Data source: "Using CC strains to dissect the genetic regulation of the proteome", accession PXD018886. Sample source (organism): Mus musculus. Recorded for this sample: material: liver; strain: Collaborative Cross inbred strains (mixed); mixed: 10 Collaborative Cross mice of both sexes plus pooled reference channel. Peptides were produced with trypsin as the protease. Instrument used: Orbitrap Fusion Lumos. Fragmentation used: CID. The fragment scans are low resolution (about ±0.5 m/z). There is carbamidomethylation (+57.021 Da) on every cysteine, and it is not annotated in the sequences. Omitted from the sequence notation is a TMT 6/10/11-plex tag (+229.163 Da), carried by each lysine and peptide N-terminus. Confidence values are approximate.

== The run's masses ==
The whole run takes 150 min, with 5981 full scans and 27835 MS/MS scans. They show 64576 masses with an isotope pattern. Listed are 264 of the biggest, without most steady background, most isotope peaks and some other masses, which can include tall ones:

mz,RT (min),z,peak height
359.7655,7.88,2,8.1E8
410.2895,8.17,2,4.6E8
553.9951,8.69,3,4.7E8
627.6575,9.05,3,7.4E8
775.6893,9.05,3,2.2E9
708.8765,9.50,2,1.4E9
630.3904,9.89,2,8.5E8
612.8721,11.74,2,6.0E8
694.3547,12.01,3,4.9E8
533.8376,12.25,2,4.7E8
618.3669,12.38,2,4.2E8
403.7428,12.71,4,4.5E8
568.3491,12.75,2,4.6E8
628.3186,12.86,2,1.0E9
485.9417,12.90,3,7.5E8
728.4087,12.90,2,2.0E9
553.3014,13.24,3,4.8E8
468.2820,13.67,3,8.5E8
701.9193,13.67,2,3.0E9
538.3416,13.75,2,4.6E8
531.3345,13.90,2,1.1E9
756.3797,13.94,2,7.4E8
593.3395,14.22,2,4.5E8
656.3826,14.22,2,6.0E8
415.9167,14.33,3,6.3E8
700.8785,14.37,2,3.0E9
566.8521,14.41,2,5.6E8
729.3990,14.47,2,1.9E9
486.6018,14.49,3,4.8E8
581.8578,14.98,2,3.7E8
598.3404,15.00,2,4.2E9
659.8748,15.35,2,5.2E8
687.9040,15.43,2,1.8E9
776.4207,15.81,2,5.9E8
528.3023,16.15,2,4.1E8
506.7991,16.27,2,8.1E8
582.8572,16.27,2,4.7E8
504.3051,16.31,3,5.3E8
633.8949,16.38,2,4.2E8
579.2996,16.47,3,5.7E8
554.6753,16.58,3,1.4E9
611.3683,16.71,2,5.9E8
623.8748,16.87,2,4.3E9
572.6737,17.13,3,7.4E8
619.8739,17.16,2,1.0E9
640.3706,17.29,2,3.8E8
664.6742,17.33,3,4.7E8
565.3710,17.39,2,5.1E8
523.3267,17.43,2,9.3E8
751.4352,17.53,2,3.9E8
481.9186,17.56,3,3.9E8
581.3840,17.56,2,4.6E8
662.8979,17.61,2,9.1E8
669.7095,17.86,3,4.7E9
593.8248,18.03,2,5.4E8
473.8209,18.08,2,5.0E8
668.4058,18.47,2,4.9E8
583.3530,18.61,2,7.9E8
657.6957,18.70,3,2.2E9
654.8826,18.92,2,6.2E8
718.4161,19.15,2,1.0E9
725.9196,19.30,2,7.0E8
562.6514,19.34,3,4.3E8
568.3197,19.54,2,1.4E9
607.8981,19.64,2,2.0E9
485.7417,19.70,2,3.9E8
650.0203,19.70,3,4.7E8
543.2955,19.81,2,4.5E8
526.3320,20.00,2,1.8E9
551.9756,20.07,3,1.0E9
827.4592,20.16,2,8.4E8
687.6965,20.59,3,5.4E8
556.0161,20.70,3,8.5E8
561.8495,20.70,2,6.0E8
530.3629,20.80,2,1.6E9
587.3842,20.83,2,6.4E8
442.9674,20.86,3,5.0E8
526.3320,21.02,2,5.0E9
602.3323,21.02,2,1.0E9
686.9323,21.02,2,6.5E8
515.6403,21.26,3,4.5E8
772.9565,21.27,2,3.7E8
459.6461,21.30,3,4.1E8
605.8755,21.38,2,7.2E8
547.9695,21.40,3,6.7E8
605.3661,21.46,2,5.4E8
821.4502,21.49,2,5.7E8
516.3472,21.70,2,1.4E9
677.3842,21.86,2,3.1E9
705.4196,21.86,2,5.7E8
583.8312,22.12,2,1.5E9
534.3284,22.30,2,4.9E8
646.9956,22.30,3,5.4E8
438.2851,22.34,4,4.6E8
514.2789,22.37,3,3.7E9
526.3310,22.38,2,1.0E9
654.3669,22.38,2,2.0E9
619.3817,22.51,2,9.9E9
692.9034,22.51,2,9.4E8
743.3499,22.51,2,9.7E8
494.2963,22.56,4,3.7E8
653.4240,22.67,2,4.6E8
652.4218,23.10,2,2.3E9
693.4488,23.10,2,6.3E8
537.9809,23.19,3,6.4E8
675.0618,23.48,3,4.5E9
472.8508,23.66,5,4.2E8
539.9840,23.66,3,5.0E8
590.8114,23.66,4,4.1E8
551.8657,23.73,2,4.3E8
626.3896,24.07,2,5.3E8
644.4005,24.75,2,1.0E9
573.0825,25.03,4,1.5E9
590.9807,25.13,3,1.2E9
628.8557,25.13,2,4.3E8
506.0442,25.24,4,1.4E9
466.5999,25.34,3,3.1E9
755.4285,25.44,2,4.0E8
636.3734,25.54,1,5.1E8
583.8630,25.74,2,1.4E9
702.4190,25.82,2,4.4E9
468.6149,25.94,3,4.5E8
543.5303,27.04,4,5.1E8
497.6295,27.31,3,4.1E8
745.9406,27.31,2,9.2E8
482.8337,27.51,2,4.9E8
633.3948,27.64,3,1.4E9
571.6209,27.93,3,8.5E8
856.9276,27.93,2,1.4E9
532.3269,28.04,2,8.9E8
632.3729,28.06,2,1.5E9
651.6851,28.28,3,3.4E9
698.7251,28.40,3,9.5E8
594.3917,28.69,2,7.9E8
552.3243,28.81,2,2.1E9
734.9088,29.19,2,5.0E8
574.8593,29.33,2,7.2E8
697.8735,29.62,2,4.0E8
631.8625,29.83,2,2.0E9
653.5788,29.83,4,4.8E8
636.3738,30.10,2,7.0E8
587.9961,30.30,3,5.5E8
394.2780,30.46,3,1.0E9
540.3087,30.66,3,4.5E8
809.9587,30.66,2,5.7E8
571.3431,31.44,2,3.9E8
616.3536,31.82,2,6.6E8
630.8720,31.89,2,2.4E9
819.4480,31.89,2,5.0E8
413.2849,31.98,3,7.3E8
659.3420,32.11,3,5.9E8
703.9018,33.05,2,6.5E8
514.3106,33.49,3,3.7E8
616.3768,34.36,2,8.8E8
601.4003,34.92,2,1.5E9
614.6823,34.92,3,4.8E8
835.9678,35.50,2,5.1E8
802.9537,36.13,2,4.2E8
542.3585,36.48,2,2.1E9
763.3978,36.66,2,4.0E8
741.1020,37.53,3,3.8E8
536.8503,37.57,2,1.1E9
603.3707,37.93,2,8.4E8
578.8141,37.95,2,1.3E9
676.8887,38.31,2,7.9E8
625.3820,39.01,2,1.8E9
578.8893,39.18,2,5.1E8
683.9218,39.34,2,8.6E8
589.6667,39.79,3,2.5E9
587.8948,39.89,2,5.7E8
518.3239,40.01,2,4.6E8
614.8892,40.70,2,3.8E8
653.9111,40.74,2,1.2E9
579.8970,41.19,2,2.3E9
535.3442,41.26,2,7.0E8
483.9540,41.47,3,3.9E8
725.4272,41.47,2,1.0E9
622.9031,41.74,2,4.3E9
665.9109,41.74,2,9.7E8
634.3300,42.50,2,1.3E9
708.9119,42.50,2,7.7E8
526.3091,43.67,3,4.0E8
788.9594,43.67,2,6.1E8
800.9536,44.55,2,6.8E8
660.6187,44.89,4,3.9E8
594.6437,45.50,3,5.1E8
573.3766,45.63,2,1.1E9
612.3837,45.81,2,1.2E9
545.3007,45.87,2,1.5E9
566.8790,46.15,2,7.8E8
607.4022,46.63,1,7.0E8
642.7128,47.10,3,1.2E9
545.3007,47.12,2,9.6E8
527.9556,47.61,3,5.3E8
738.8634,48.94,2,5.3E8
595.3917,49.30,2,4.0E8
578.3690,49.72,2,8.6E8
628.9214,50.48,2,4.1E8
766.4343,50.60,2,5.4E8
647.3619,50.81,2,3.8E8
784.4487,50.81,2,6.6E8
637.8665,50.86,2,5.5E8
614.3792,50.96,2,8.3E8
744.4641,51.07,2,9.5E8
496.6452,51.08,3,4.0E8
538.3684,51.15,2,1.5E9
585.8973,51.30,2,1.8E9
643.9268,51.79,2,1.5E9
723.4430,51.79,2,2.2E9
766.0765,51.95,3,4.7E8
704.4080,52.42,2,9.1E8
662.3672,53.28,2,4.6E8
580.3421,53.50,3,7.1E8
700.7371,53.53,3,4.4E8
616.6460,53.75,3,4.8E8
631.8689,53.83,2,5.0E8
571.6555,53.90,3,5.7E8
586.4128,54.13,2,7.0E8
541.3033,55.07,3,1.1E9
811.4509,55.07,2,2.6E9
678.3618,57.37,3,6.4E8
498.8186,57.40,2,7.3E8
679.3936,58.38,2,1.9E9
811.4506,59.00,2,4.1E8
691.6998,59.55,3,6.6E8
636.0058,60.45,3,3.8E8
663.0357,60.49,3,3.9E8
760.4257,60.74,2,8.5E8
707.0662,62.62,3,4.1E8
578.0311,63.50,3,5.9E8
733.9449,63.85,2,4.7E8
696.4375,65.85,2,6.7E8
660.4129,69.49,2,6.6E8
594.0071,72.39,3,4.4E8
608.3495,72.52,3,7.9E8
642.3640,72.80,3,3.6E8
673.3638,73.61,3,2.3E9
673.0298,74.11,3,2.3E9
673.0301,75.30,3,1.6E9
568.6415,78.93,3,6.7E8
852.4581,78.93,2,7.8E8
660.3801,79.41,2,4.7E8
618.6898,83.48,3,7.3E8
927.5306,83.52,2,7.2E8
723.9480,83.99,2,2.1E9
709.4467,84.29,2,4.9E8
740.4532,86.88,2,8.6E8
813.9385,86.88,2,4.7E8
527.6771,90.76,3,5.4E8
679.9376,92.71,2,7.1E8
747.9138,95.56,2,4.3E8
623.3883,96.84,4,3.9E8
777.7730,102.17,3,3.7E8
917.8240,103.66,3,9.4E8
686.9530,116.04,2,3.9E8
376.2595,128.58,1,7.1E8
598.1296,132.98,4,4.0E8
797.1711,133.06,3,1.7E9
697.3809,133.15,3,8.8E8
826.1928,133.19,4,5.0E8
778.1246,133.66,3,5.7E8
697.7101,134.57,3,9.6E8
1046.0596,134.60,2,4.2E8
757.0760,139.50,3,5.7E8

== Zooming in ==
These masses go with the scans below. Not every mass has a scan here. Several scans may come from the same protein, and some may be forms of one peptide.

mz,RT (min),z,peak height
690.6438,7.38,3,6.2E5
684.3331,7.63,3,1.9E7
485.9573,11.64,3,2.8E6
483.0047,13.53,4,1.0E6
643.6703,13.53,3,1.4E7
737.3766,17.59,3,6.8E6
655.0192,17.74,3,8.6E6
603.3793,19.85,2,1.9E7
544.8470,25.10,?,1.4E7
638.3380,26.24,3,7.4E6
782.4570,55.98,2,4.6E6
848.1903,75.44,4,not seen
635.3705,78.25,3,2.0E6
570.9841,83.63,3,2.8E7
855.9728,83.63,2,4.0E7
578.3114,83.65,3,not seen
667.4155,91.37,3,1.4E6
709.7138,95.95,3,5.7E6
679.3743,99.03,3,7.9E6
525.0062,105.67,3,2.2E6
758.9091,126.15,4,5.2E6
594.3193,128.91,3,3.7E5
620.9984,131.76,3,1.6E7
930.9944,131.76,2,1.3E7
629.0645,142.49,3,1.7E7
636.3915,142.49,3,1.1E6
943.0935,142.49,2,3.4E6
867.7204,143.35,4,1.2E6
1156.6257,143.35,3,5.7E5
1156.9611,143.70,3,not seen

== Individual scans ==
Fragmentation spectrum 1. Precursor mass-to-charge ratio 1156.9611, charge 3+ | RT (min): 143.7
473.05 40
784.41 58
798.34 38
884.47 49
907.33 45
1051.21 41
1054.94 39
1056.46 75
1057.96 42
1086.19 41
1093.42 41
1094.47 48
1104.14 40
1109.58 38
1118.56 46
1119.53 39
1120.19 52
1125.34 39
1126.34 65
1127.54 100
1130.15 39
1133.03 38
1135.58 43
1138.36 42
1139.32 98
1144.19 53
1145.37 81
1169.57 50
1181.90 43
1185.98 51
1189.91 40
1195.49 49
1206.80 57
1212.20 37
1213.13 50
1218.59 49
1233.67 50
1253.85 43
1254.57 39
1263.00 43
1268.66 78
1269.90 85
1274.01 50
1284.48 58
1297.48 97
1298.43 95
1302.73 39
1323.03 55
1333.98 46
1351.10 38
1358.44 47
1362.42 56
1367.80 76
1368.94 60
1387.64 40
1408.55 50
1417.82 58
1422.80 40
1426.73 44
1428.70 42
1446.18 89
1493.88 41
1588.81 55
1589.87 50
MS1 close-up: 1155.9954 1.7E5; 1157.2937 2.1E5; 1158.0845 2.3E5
Explained peaks:
y5: 907.33
y7: 1093.42
y9: 1297.48
y16(2+): 1051.21
y19(2+): 1206.80
y20(2+): 1263.00
b7: 1056.46
b8: 1169.57
b9: 1268.66
b10: 1367.80
b17(2+): 1086.19
y9 iso1: 1298.43
b10 iso1: 1368.94
Possible peptides:
1. YNLPIILLVVNNNGIYQGFDADTWEK isolated at M+1 0.65
2. other 0.35

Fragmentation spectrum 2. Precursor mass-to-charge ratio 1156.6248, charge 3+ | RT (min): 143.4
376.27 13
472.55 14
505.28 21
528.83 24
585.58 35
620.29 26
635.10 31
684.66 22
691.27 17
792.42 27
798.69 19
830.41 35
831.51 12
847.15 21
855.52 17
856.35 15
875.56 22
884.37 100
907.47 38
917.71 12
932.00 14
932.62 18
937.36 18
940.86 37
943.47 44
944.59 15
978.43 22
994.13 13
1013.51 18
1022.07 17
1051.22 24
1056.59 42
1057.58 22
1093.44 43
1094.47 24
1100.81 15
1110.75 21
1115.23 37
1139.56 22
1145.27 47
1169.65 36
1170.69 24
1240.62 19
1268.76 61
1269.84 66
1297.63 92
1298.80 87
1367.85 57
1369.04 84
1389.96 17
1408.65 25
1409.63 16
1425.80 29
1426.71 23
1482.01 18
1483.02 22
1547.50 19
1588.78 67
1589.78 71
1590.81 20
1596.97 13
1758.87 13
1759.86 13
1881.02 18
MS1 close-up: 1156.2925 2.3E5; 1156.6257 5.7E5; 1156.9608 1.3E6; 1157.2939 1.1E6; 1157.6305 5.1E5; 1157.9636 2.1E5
Explained peaks:
y1: 376.27
y2: 505.28
y3: 691.27
y4: 792.42
y5: 907.47
y6: 978.43
y7: 1093.44
y8: 1240.62
y9: 1297.63
y11: 1588.78
y13: 1758.87
y14(2+): 937.36
y15(2+): 994.13
y16(2+): 1051.22
y17(2+): 1100.81
b3: 620.29
b5: 830.41
b6: 943.47
b7: 1056.59
b7(2+): 528.83
b8: 1169.65
b9: 1268.76
b9(2+): 635.10
b10: 1367.85
b13(2+): 855.52
b14(2+): 884.37
b15(2+): 940.86
b16(2+): 1022.07
y10-17: 1408.65
b11 or b24(2+): 1482.01
b5 iso1: 831.51
b6 iso1: 944.59
b7 iso1: 1057.58
y7 iso1: 1094.47
b8 iso1: 1170.69
y9 iso1: 1298.80
y10-17 iso1: 1409.63
y11 iso1: 1589.78
y13 iso1: 1759.86
Possible peptides:
1. YNLPIILLVVNNNGIYQGFDADTWEK 0.99

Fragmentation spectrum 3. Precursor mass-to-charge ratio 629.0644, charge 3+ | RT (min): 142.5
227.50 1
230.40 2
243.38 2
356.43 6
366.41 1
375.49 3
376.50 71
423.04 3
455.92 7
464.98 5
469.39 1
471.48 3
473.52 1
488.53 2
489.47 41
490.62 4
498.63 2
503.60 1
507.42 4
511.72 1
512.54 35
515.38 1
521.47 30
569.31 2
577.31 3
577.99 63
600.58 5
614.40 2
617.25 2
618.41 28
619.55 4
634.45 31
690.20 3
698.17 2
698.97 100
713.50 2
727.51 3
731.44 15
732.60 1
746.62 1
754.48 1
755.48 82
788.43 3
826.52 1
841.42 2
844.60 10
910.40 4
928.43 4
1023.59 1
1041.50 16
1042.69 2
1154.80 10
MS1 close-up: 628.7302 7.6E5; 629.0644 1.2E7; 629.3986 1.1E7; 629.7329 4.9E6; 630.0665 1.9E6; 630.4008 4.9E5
Explained peaks:
y1: 376.50
y2: 489.47
y3: 618.41
y4: 731.44
y5: 844.60
y5(2+): 423.04
b5: 727.51
b6: 841.42
b7: 928.43
b7(2+): 464.98
b8: 1041.50
b8(2+): 521.47
b9: 1154.80
b9(2+): 577.99
b10(2+): 634.45
b11(2+): 698.97
b12(2+): 755.48
y4-18: 713.50
b7-18(2+): 455.92
b8-18(2+): 512.54
y2 iso1: 490.62
y3 iso1: 619.55
y4 iso1: 732.60
b8 iso1: 1042.69
Possible peptides:
1. VGEVLNSILLELK 0.99

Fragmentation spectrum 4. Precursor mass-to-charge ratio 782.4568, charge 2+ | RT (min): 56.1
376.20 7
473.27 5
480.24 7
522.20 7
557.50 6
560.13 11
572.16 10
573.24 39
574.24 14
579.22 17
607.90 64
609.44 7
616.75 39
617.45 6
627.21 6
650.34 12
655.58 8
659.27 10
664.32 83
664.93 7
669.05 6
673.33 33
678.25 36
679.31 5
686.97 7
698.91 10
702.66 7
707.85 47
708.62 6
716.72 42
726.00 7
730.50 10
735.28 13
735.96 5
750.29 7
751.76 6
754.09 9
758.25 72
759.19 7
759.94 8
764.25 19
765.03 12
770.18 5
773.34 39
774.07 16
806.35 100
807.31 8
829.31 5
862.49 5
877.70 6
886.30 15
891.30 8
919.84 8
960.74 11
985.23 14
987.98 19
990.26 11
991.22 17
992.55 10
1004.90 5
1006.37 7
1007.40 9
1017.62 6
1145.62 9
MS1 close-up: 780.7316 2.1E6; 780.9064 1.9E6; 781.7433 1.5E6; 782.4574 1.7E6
Explained peaks:
y8: 758.25
y9: 829.31
y10: 886.30
b2: 480.24
b3: 579.22
b4: 678.25
b5: 735.28
b6: 806.35
b10: 1145.62
b10(2+): 573.24
b11(2+): 616.75
b12(2+): 673.33
b13(2+): 716.72
a4: 650.34
prec-18(2+): 773.34
b4 iso1: 679.31
y8 iso1: 759.19
b6 iso1: 807.31
Possible peptides:
1. LHVVGAPGGQSLSL 0.99

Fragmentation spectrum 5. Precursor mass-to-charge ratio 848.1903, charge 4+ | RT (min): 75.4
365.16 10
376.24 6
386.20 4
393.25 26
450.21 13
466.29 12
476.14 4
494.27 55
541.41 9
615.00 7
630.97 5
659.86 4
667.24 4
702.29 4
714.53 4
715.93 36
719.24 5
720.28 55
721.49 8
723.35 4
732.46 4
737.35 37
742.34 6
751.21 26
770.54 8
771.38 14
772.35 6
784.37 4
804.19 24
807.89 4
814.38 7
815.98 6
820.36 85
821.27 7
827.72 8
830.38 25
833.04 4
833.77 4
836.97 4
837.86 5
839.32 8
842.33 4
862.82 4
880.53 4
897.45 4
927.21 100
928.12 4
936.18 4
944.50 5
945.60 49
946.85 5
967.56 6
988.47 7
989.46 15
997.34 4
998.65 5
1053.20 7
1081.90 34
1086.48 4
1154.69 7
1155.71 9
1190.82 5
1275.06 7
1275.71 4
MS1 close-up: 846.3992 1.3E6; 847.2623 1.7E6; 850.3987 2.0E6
Explained peaks:
y6: 732.46
y8: 997.34
y13(2+): 715.93
y17(2+): 945.60
y18(2+): 989.46
y19(2+): 1053.20
y20(2+): 1081.90
y21(3+): 770.54
y22(2+): 1190.82
b2: 386.20
b6: 714.53
b7: 771.38
b11(2+): 541.41
b15(2+): 751.21
b7 iso1: 772.35
Possible peptides:
1. VGGASLGAPAAFGQSPFSQPPAAPHQN[+0.9840]TFPPR 0.60
2. VGGASLGAPAAFGQSPFSQPPAAPHQ[+0.9840]NTFPPR 0.05
3. other 0.35
The doubt is over which residue is modified.

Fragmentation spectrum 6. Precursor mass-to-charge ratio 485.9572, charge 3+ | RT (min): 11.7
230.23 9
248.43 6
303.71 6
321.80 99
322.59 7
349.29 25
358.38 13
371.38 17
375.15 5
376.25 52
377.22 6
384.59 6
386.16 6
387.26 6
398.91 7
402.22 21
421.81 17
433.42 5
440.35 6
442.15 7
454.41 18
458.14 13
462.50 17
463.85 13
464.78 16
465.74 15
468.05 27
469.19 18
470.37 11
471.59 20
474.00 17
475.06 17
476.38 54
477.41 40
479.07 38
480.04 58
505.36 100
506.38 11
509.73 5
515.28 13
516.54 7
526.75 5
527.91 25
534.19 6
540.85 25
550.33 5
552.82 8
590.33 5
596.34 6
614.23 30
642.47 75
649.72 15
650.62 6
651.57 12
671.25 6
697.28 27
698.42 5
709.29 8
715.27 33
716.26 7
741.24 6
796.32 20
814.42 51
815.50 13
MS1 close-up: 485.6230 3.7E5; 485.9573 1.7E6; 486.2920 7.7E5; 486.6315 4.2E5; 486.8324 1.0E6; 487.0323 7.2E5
Explained peaks:
y1: 376.25
y2: 505.36
y3: 642.47
y3(2+): 321.80
y4(2+): 371.38
y5(2+): 421.81
y6(2+): 471.59
y7(2+): 527.91
b2: 402.22
b3: 515.28
b4: 614.23
b5: 715.27
b6: 814.42
b7(2+): 476.38
b8(2+): 540.85
b4-18: 596.34
b5-18(2+): 349.29
prec-18(3+): 480.04
y1 iso1: 377.22
y2 iso1: 506.38
b5 iso1: 716.26
b6 iso1: 815.50
Possible peptides:
1. GDIVTVHEK 0.99

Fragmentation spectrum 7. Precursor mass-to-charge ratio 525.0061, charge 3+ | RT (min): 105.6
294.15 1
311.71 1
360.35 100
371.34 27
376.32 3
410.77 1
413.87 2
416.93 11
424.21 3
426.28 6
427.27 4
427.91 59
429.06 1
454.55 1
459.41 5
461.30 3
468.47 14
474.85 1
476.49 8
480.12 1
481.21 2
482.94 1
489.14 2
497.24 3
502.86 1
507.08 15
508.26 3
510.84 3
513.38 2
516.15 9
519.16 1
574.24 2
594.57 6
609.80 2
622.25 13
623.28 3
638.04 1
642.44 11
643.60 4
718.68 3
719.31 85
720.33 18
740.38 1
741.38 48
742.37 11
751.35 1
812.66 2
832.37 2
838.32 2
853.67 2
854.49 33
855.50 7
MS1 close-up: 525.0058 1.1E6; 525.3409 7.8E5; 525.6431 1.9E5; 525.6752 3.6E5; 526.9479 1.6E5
Explained peaks:
y4: 426.28
y6: 622.25
y7: 719.31
y7(2+): 360.35
y8: 832.37
y8(2+): 416.93
b5: 741.38
b5(2+): 371.34
b6: 854.49
b6(2+): 427.91
b7(2+): 476.49
b4 or b11-18(2+): 642.44
y6 iso1: 623.28
y7 iso1: 720.33
b5 iso1: 742.37
b6 iso1: 855.50
Possible peptides:
1. VSLLVLPPVPGPR 0.99

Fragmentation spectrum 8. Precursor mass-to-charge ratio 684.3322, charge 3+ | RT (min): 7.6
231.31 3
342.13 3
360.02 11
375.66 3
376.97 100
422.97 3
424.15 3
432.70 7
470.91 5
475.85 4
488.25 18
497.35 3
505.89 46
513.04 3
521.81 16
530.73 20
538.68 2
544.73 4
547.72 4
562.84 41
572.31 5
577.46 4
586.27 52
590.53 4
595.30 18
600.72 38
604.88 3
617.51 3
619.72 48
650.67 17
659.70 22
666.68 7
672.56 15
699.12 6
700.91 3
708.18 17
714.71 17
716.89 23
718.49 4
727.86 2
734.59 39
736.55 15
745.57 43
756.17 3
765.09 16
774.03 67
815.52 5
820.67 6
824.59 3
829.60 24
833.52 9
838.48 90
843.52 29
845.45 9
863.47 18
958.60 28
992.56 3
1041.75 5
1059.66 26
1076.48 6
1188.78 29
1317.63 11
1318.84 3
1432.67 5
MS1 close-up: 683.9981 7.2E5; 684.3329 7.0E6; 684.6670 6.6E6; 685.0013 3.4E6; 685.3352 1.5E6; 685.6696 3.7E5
Explained peaks:
y3: 562.84
y4: 619.72
y5: 734.59
y6: 863.47
y6(2+): 432.70
y7: 992.56
y8(2+): 547.72
y9(2+): 604.88
b3: 600.72
b4: 714.71
b5: 843.52
b6: 958.60
b7: 1059.66
b7(2+): 530.73
b8: 1188.78
b9: 1317.63
b9(2+): 659.70
b10: 1432.67
b10(2+): 716.89
b11(2+): 745.57
b12(2+): 774.03
b13(2+): 838.48
b7-18: 1041.75
b8-18(2+): 586.27
b9-18(2+): 650.67
b10-18(2+): 708.18
b11-18(2+): 736.55
b12-18(2+): 765.09
b13-18(2+): 829.60
Possible peptides:
1. EQINEDTEEDGGEK 0.99

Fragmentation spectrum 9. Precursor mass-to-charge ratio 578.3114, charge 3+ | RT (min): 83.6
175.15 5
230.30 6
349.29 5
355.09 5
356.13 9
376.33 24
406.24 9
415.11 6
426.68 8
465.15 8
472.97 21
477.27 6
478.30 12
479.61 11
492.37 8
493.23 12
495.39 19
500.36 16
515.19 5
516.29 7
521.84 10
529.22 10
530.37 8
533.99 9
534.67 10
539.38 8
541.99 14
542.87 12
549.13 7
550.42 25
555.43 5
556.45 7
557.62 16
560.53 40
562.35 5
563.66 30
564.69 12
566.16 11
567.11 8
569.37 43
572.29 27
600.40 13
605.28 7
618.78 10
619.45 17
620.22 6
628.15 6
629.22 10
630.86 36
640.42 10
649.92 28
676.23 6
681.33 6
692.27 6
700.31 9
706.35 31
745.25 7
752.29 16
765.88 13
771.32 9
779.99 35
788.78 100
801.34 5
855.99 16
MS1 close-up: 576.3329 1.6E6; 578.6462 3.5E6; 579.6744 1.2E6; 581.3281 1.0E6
Explained peaks: none made
Possible peptides: not identified

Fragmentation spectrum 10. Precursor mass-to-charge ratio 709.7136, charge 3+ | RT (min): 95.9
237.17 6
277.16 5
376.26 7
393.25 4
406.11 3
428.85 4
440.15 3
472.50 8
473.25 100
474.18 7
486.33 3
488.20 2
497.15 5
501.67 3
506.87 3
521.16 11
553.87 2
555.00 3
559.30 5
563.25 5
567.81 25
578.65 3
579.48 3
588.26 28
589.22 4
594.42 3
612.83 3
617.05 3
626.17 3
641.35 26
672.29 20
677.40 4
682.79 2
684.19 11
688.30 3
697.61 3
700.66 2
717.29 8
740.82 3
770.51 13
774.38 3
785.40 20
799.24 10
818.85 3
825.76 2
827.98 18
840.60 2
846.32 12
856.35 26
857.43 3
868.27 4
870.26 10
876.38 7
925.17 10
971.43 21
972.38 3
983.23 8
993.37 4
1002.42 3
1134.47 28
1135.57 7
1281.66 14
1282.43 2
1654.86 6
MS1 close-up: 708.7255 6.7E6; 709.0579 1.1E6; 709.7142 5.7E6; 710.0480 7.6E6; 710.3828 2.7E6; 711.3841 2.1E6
Explained peaks:
y1: 376.26
y2: 473.25
y2(2+): 237.17
y3: 588.26
y4: 717.29
y5: 846.32
y6: 993.37
y6(2+): 497.15
y7(2+): 578.65
b3: 559.30
b4: 672.29
b5: 785.40
b6: 856.35
b7: 971.43
b7(2+): 486.33
b8: 1134.47
b8(2+): 567.81
b9: 1281.66
b9(2+): 641.35
b11(2+): 770.51
b12(2+): 827.98
b13(2+): 876.38
b12-18(2+): 818.85
y2 iso1: 474.18
y3 iso1: 589.22
b6 iso1: 857.43
b7 iso1: 972.38
b8 iso1: 1135.57
Possible peptides:
1. SELLLADYFEEDPK 0.99

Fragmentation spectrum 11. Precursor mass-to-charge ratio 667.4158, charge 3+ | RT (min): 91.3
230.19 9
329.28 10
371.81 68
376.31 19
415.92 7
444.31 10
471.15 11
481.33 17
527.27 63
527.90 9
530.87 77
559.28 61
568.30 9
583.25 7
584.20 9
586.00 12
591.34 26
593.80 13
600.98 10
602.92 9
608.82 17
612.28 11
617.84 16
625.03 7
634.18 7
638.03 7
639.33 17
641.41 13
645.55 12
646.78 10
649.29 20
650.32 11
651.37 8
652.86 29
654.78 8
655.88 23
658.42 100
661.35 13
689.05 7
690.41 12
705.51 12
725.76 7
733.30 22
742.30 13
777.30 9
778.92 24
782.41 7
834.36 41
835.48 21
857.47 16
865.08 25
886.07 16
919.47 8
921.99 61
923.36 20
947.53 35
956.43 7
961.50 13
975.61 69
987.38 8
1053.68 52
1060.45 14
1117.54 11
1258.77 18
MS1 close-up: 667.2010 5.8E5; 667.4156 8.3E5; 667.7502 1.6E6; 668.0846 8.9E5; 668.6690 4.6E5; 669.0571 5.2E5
Explained peaks:
y4(2+): 371.81
y5: 857.47
y6: 956.43
y7: 1053.68
y7(2+): 527.27
y8(2+): 584.20
y10(2+): 655.88
y11(2+): 705.51
y12(2+): 778.92
b2: 444.31
b3: 591.34
b4: 690.41
b5: 777.30
b6: 834.36
b7: 947.53
b10: 1258.77
b12(2+): 865.08
y9(2+) or y3-17: 612.28
prec-18(3+): 661.35
Possible peptides:
1. TLFVSGLPVDIKPR 0.99

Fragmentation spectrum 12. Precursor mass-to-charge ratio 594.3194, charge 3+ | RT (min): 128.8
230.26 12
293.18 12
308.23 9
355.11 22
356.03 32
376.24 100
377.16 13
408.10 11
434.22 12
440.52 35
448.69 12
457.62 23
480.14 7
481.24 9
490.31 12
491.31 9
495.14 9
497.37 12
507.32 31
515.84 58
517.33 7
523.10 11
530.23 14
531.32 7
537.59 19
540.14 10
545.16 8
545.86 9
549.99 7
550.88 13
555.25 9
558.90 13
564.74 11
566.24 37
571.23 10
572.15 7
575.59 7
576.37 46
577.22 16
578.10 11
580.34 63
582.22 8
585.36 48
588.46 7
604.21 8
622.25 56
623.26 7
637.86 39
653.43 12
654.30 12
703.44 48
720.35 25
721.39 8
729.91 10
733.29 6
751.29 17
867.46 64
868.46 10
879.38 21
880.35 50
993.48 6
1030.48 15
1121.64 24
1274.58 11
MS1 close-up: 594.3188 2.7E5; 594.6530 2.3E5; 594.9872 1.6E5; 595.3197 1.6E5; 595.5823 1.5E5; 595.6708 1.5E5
Explained peaks:
y1: 376.24
y2: 507.32
y3: 622.25
y4: 751.29
y5(2+): 457.62
b4: 720.35
b5: 867.46
b5(2+): 434.22
b6: 1030.48
b6(2+): 515.84
b7(2+): 580.34
b8: 1274.58
b8(2+): 637.86
b9(2+): 703.44
y2-17: 490.31
y3-18: 604.21
y4-18: 733.29
y5-18(2+): 448.69
b7-18(2+) or b3-18: 571.23
y1 iso1: 377.16
y3 iso1: 623.26
b4 iso1: 721.39
b5 iso1: 868.46
Possible peptides:
1. VLFMFYEDMK 0.99

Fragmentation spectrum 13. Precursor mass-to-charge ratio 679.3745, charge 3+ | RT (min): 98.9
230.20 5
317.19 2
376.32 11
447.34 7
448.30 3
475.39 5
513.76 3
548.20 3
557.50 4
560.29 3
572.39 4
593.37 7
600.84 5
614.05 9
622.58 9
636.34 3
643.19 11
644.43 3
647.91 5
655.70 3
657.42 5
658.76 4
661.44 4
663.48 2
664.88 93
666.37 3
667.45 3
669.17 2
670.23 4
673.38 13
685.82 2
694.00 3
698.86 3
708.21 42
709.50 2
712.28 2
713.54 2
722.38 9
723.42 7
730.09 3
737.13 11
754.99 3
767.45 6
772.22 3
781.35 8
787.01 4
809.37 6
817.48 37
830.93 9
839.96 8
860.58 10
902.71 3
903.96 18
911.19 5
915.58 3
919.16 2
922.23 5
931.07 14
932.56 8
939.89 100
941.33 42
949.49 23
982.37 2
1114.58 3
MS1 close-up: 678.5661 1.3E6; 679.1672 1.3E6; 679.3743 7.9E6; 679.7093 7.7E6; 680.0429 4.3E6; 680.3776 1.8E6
Explained peaks: none made
Possible peptides: unidentified

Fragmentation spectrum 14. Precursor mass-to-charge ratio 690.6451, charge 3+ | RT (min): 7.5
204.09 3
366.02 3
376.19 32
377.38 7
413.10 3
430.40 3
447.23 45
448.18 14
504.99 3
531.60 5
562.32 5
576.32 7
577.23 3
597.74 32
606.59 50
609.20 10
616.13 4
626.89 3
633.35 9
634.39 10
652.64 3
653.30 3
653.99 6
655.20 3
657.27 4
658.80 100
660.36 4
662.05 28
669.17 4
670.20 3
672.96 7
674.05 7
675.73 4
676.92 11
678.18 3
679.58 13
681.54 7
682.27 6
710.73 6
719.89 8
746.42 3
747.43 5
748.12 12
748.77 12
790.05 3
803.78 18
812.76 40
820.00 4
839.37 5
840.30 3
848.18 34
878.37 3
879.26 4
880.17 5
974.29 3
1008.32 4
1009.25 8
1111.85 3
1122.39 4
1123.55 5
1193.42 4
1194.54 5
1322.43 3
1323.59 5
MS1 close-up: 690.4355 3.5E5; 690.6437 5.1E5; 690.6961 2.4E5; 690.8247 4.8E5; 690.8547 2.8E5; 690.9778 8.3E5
Explained peaks:
y1: 376.19
y2: 447.23
y3: 576.32
y4: 633.35
y5: 747.43
b3: 634.39
b5: 880.17
b6: 1009.25
b7(2+): 562.32
b8: 1194.54
b8(2+): 597.74
b9: 1323.59
b9(2+): 662.05
b11(2+): 748.12
b12(2+): 812.76
b13(2+): 848.18
b12-18(2+) or b12-17(2+): 803.78
y1 iso1: 377.38
y2 iso1: 448.18
y3 iso1: 577.23
Possible peptides:
1. DECN[+0.9840]MENAENGEAK 0.55
2. DECNMEN[+0.9840]AENGEAK 0.40
The doubt is over which residue is modified.

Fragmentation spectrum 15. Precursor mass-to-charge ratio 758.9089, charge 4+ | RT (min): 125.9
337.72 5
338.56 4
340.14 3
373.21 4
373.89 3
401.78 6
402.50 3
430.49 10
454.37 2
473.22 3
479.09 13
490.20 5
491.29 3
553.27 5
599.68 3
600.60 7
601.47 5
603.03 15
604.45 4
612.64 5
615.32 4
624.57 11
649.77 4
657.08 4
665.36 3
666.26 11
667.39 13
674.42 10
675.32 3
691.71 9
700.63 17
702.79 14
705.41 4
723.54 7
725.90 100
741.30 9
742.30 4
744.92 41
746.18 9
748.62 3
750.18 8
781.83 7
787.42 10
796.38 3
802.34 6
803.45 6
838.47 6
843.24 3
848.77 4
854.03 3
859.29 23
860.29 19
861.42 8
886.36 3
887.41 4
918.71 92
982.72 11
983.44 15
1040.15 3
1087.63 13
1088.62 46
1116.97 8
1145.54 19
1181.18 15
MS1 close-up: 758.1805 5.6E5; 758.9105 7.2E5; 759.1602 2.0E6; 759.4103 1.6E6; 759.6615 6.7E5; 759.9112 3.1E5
Explained peaks:
y6: 750.18
y7: 887.41
y11(2+): 667.39
y12(2+): 702.79
y16(2+): 982.72
y18(2+): 1087.63
b3: 603.03
b4: 674.42
b6: 802.34
b7: 859.29
b4 iso1: 675.32
Possible peptides:
1. LM[+15.9949]LAAGGPLEPFWALYAVHNQPHVR 0.99

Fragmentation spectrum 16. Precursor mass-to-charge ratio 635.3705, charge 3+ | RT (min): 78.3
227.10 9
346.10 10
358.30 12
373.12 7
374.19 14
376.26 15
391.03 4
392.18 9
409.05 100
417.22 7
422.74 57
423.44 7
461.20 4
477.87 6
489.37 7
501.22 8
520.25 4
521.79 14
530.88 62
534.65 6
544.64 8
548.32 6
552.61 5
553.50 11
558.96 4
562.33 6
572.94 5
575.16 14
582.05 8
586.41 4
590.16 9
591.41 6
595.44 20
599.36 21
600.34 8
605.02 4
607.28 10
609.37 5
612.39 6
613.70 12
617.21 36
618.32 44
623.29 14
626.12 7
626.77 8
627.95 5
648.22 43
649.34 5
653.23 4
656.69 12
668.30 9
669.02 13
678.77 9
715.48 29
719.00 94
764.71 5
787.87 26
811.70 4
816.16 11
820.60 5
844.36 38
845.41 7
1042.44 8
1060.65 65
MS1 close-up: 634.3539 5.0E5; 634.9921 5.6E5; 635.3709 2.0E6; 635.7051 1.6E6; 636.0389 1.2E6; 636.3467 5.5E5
Explained peaks:
y1: 376.26
y2: 489.37
y3: 618.32
y4: 715.48
y5(2+): 409.05
y7: 1060.65
y7(2+): 530.88
b3: 501.22
b4: 648.22
b6: 844.36
b6(2+): 422.74
b8(2+): 544.64
b9(2+): 595.44
y7-18(2+): 521.79
b9-18(2+): 586.41
y4(2+) or y1-18: 358.30
b4 iso1: 649.34
b6 iso1: 845.41
Possible peptides:
1. LSAM[+15.9949]PVPFTPELK 0.99

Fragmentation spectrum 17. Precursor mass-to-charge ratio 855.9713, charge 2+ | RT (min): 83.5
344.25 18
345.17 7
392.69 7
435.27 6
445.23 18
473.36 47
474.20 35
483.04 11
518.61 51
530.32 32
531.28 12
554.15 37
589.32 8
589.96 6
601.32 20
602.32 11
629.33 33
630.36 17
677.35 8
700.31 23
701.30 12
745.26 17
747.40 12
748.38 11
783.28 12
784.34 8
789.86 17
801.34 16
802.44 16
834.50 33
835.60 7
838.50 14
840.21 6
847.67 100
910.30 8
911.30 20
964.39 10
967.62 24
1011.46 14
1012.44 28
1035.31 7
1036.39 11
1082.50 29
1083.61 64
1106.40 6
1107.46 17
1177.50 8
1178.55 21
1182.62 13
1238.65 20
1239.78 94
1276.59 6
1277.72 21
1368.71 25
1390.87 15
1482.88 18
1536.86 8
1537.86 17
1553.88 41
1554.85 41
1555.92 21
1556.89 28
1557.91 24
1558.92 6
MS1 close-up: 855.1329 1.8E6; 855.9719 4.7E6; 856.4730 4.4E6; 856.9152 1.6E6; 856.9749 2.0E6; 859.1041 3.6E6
Explained peaks:
y3: 435.27
y7: 747.40
y8: 910.30
y9: 1011.46
y10: 1082.50
y12: 1238.65
b1: 344.25
b2: 473.36
b3: 530.32
b4: 629.33
b5: 700.31
b6: 801.34
b7: 964.39
b8: 1035.31
b9: 1106.40
b10: 1177.50
b11: 1276.59
b13: 1536.86
b6-18: 783.28
a2: 445.23
a4: 601.32
b3 iso1: 531.28
b4 iso1: 630.36
b5 iso1: 701.30
Possible peptides:
1. NEGVATYAAAVLFR 0.99

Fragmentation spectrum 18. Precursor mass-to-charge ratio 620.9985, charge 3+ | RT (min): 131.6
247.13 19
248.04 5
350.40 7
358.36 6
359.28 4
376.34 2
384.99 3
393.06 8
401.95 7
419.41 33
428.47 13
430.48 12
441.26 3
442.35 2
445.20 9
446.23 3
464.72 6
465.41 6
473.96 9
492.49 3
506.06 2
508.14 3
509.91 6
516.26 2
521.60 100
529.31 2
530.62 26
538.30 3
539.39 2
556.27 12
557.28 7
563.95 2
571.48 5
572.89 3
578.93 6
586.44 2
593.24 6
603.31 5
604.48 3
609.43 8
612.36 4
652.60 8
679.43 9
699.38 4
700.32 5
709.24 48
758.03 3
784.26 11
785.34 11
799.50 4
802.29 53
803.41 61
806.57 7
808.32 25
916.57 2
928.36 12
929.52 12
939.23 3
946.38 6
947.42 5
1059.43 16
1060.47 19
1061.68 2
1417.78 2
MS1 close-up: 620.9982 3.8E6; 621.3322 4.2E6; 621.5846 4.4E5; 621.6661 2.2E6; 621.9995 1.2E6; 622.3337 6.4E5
Explained peaks:
y2: 247.13
y4: 445.20
y7: 802.29
b3: 571.48
b4: 699.38
b5(2+): 430.48
b6: 946.38
b6(2+): 473.96
b7: 1059.43
b7(2+): 530.62
b8(2+): 578.93
b10(2+): 709.24
b12(2+): 808.32
y7-18: 784.26
b6-18: 928.36
b6-17: 929.52
b7-18(2+): 521.60
y4 iso1: 446.23
Possible peptides:
1. LVEQCSLPFLPTPM 0.99

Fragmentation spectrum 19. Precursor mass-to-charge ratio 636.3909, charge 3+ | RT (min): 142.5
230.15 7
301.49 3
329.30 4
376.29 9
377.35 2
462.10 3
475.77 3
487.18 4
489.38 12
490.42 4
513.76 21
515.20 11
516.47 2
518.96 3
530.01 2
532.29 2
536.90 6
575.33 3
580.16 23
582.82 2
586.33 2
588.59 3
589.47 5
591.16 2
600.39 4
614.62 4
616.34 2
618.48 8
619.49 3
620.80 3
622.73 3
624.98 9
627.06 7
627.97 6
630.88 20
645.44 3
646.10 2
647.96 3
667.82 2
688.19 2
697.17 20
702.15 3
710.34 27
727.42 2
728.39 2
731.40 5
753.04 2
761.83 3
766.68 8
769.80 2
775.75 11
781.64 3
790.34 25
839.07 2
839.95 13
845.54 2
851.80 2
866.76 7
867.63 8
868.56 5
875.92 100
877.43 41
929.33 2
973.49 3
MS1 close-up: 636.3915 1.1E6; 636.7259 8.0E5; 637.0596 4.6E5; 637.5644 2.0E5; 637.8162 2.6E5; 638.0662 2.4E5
Explained peaks: none made
Possible peptides: not identified

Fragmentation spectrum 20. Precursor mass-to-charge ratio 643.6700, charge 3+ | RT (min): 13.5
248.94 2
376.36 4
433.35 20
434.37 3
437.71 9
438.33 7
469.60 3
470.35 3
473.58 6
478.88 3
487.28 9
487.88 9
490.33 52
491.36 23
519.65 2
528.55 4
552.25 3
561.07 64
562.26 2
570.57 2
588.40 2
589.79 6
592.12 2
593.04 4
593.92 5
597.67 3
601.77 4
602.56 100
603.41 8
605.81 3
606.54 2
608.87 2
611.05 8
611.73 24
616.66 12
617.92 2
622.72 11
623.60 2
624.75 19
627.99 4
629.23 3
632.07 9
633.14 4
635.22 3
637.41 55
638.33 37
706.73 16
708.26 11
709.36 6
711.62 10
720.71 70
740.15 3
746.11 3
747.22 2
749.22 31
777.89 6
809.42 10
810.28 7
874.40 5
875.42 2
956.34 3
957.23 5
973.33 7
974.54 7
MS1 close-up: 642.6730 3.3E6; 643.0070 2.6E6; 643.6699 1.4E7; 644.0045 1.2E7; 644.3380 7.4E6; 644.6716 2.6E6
Explained peaks:
y1: 376.36
y2: 433.35
y3: 490.33
y4: 637.41
y6: 809.42
y8(2+): 528.55
b5: 874.40
b5(2+): 437.71
b6(2+): 487.28
b7(2+): 561.07
b8(2+): 611.73
b10(2+): 720.71
b11(2+): 749.22
b8-18(2+): 602.56
b10-18(2+): 711.62
y2 iso1: 434.37
y3 iso1: 491.36
b5 iso1: 875.42
Possible peptides:
1. SHYEQVM[+15.9949]TAFGGK 0.99

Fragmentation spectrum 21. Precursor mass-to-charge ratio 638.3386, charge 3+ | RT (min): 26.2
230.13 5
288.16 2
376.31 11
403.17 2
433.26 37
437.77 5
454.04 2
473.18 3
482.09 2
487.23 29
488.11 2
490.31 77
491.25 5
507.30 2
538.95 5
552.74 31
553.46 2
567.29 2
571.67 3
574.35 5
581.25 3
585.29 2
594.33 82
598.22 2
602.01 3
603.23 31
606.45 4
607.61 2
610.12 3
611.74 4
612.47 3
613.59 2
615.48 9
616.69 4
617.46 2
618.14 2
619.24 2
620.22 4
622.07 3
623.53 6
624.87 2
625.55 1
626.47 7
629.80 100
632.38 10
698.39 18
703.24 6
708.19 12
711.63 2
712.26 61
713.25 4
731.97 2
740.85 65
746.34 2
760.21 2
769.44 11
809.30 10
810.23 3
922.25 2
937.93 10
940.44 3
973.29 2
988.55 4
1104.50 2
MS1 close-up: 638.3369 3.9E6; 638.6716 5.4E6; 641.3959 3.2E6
Against scan 20, this peptide measures about 15.99 Da lighter. Recurring here: that scan's b5(2+), b6(2+), y1, y2, y3 and y6. Moved by the same mass, divided by the ion's charge: scan 20's b7(2+) to 552.74, b10(2+) to 712.26, b11(2+) to 740.85.
Explained peaks:
y1: 376.31
y2: 433.26
y3: 490.31
y5: 708.19
y6: 809.30
y7: 940.44
b5(2+): 437.77
b6: 973.29
b6(2+): 487.23
b7: 1104.50
b7(2+): 552.74
b8(2+): 603.23
b10(2+): 712.26
b11(2+): 740.85
b12(2+): 769.44
y3-17: 473.18
b8-18(2+): 594.33
b9-18(2+): 629.80
prec-18(3+): 632.38
y3 iso1: 491.25
y6 iso1: 810.23
Possible peptides:
1. SHYEQVMTAFGGK 0.99

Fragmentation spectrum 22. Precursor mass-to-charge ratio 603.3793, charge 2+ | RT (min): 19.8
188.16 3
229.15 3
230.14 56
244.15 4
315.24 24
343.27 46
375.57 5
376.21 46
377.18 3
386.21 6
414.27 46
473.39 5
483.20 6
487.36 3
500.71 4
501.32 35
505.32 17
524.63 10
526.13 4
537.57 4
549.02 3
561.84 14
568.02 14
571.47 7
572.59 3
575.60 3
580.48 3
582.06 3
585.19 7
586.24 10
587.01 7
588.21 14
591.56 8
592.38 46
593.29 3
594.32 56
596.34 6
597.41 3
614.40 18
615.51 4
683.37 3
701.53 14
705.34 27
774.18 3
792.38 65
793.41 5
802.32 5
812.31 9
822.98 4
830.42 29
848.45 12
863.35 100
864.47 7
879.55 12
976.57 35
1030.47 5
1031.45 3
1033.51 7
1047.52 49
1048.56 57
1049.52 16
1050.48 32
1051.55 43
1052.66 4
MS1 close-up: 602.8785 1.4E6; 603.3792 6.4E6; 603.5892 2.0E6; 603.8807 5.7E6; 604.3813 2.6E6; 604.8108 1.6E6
Explained peaks:
y1: 376.21
y2: 505.32
y3: 592.38
y4: 705.34
y5: 792.38
y6: 863.35
b1: 343.27
b2: 414.27
b3: 501.32
b4: 614.40
b5: 701.53
b6: 830.42
y2-18: 487.36
b4-18: 596.34
b5-18: 683.37
a1: 315.24
a2: 386.21
a3: 473.39
prec-18(2+): 594.32
y1 iso1: 377.18
y3 iso1: 593.29
b4 iso1: 615.51
y5 iso1: 793.41
y6 iso1: 864.47
Possible peptides:
1. LASLSEK 0.99

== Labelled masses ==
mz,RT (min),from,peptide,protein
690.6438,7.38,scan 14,DECN[+0.9840]MENAENGEAK (site uncertain),Hmgn5
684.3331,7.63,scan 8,EQINEDTEEDGGEK,Hmgn5
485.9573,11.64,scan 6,GDIVTVHEK,Nostrin
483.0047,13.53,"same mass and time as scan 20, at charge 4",SHYEQVM[+15.9949]TAFGGK,Hacl1
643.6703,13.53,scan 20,SHYEQVM[+15.9949]TAFGGK,Hacl1
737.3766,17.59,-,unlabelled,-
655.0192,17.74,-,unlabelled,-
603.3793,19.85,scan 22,LASLSEK,Atp5pd
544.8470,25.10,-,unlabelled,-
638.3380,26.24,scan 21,SHYEQVMTAFGGK,Hacl1
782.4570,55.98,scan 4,LHVVGAPGGQSLSL,Suox
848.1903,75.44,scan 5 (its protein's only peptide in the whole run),VGGASLGAPAAFGQSPFSQPPAAPHQN[+0.9840]TFPPR (uncertain),"Fubp3, if the peptide is right (rests on one peptide)"
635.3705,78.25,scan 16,LSAM[+15.9949]PVPFTPELK,Hmgn5
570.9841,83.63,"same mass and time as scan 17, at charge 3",NEGVATYAAAVLFR,Ctnnb1
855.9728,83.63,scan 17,NEGVATYAAAVLFR,Ctnnb1
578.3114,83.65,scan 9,unlabelled,-
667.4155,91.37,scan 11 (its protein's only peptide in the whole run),TLFVSGLPVDIKPR,Rbpms2 (rests on one peptide)
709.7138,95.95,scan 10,SELLLADYFEEDPK,Nostrin
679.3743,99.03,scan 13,unlabelled,-
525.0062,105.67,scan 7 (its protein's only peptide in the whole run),VSLLVLPPVPGPR,Treml1 (rests on one peptide)
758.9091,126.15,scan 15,LM[+15.9949]LAAGGPLEPFWALYAVHNQPHVR,Suox
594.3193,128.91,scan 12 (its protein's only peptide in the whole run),VLFMFYEDMK,Sult1e1 (rests on one peptide)
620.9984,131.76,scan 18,LVEQCSLPFLPTPM,Hacl1
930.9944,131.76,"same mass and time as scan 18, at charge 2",LVEQCSLPFLPTPM,Hacl1
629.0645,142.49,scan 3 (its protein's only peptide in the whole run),VGEVLNSILLELK,Agt (rests on one peptide)
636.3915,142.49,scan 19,unlabelled,-
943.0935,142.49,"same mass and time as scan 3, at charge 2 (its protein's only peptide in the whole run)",VGEVLNSILLELK,Agt (rests on one peptide)
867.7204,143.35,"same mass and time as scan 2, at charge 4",YNLPIILLVVNNNGIYQGFDADTWEK,Hacl1
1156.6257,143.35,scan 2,YNLPIILLVVNNNGIYQGFDADTWEK,Hacl1
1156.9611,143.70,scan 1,YNLPIILLVVNNNGIYQGFDADTWEK isolated at M+1 (uncertain),"Hacl1, if the peptide is right"

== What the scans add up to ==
- Scans 2, 18, 20 and 21: 3 peptides of 2-hydroxyacyl-CoA lyase 1 (Hacl1, Q9QXE0). These scans cover residues 239-252, 474-499 and 519-531 of its 581 residues. Scan 1 may belong here too.
- Scans 4 and 15: 2 peptides of Sulfite oxidase, mitochondrial (Suox, Q8R086). These scans cover residues 126-150 and 233-246 of its 546 residues.
- Scans 6 and 10: 2 peptides of Nostrin (Nostrin, Q6WKZ7). These scans cover residues 277-290 and 462-470 of its 506 residues.
- Scans 8, 14 and 16: 3 peptides of High mobility group nucleosome-binding domain-containing protein 5 (Hmgn5, Q9JL35). These scans cover residues 21-33, 70-83 and 99-112 of its 406 residues.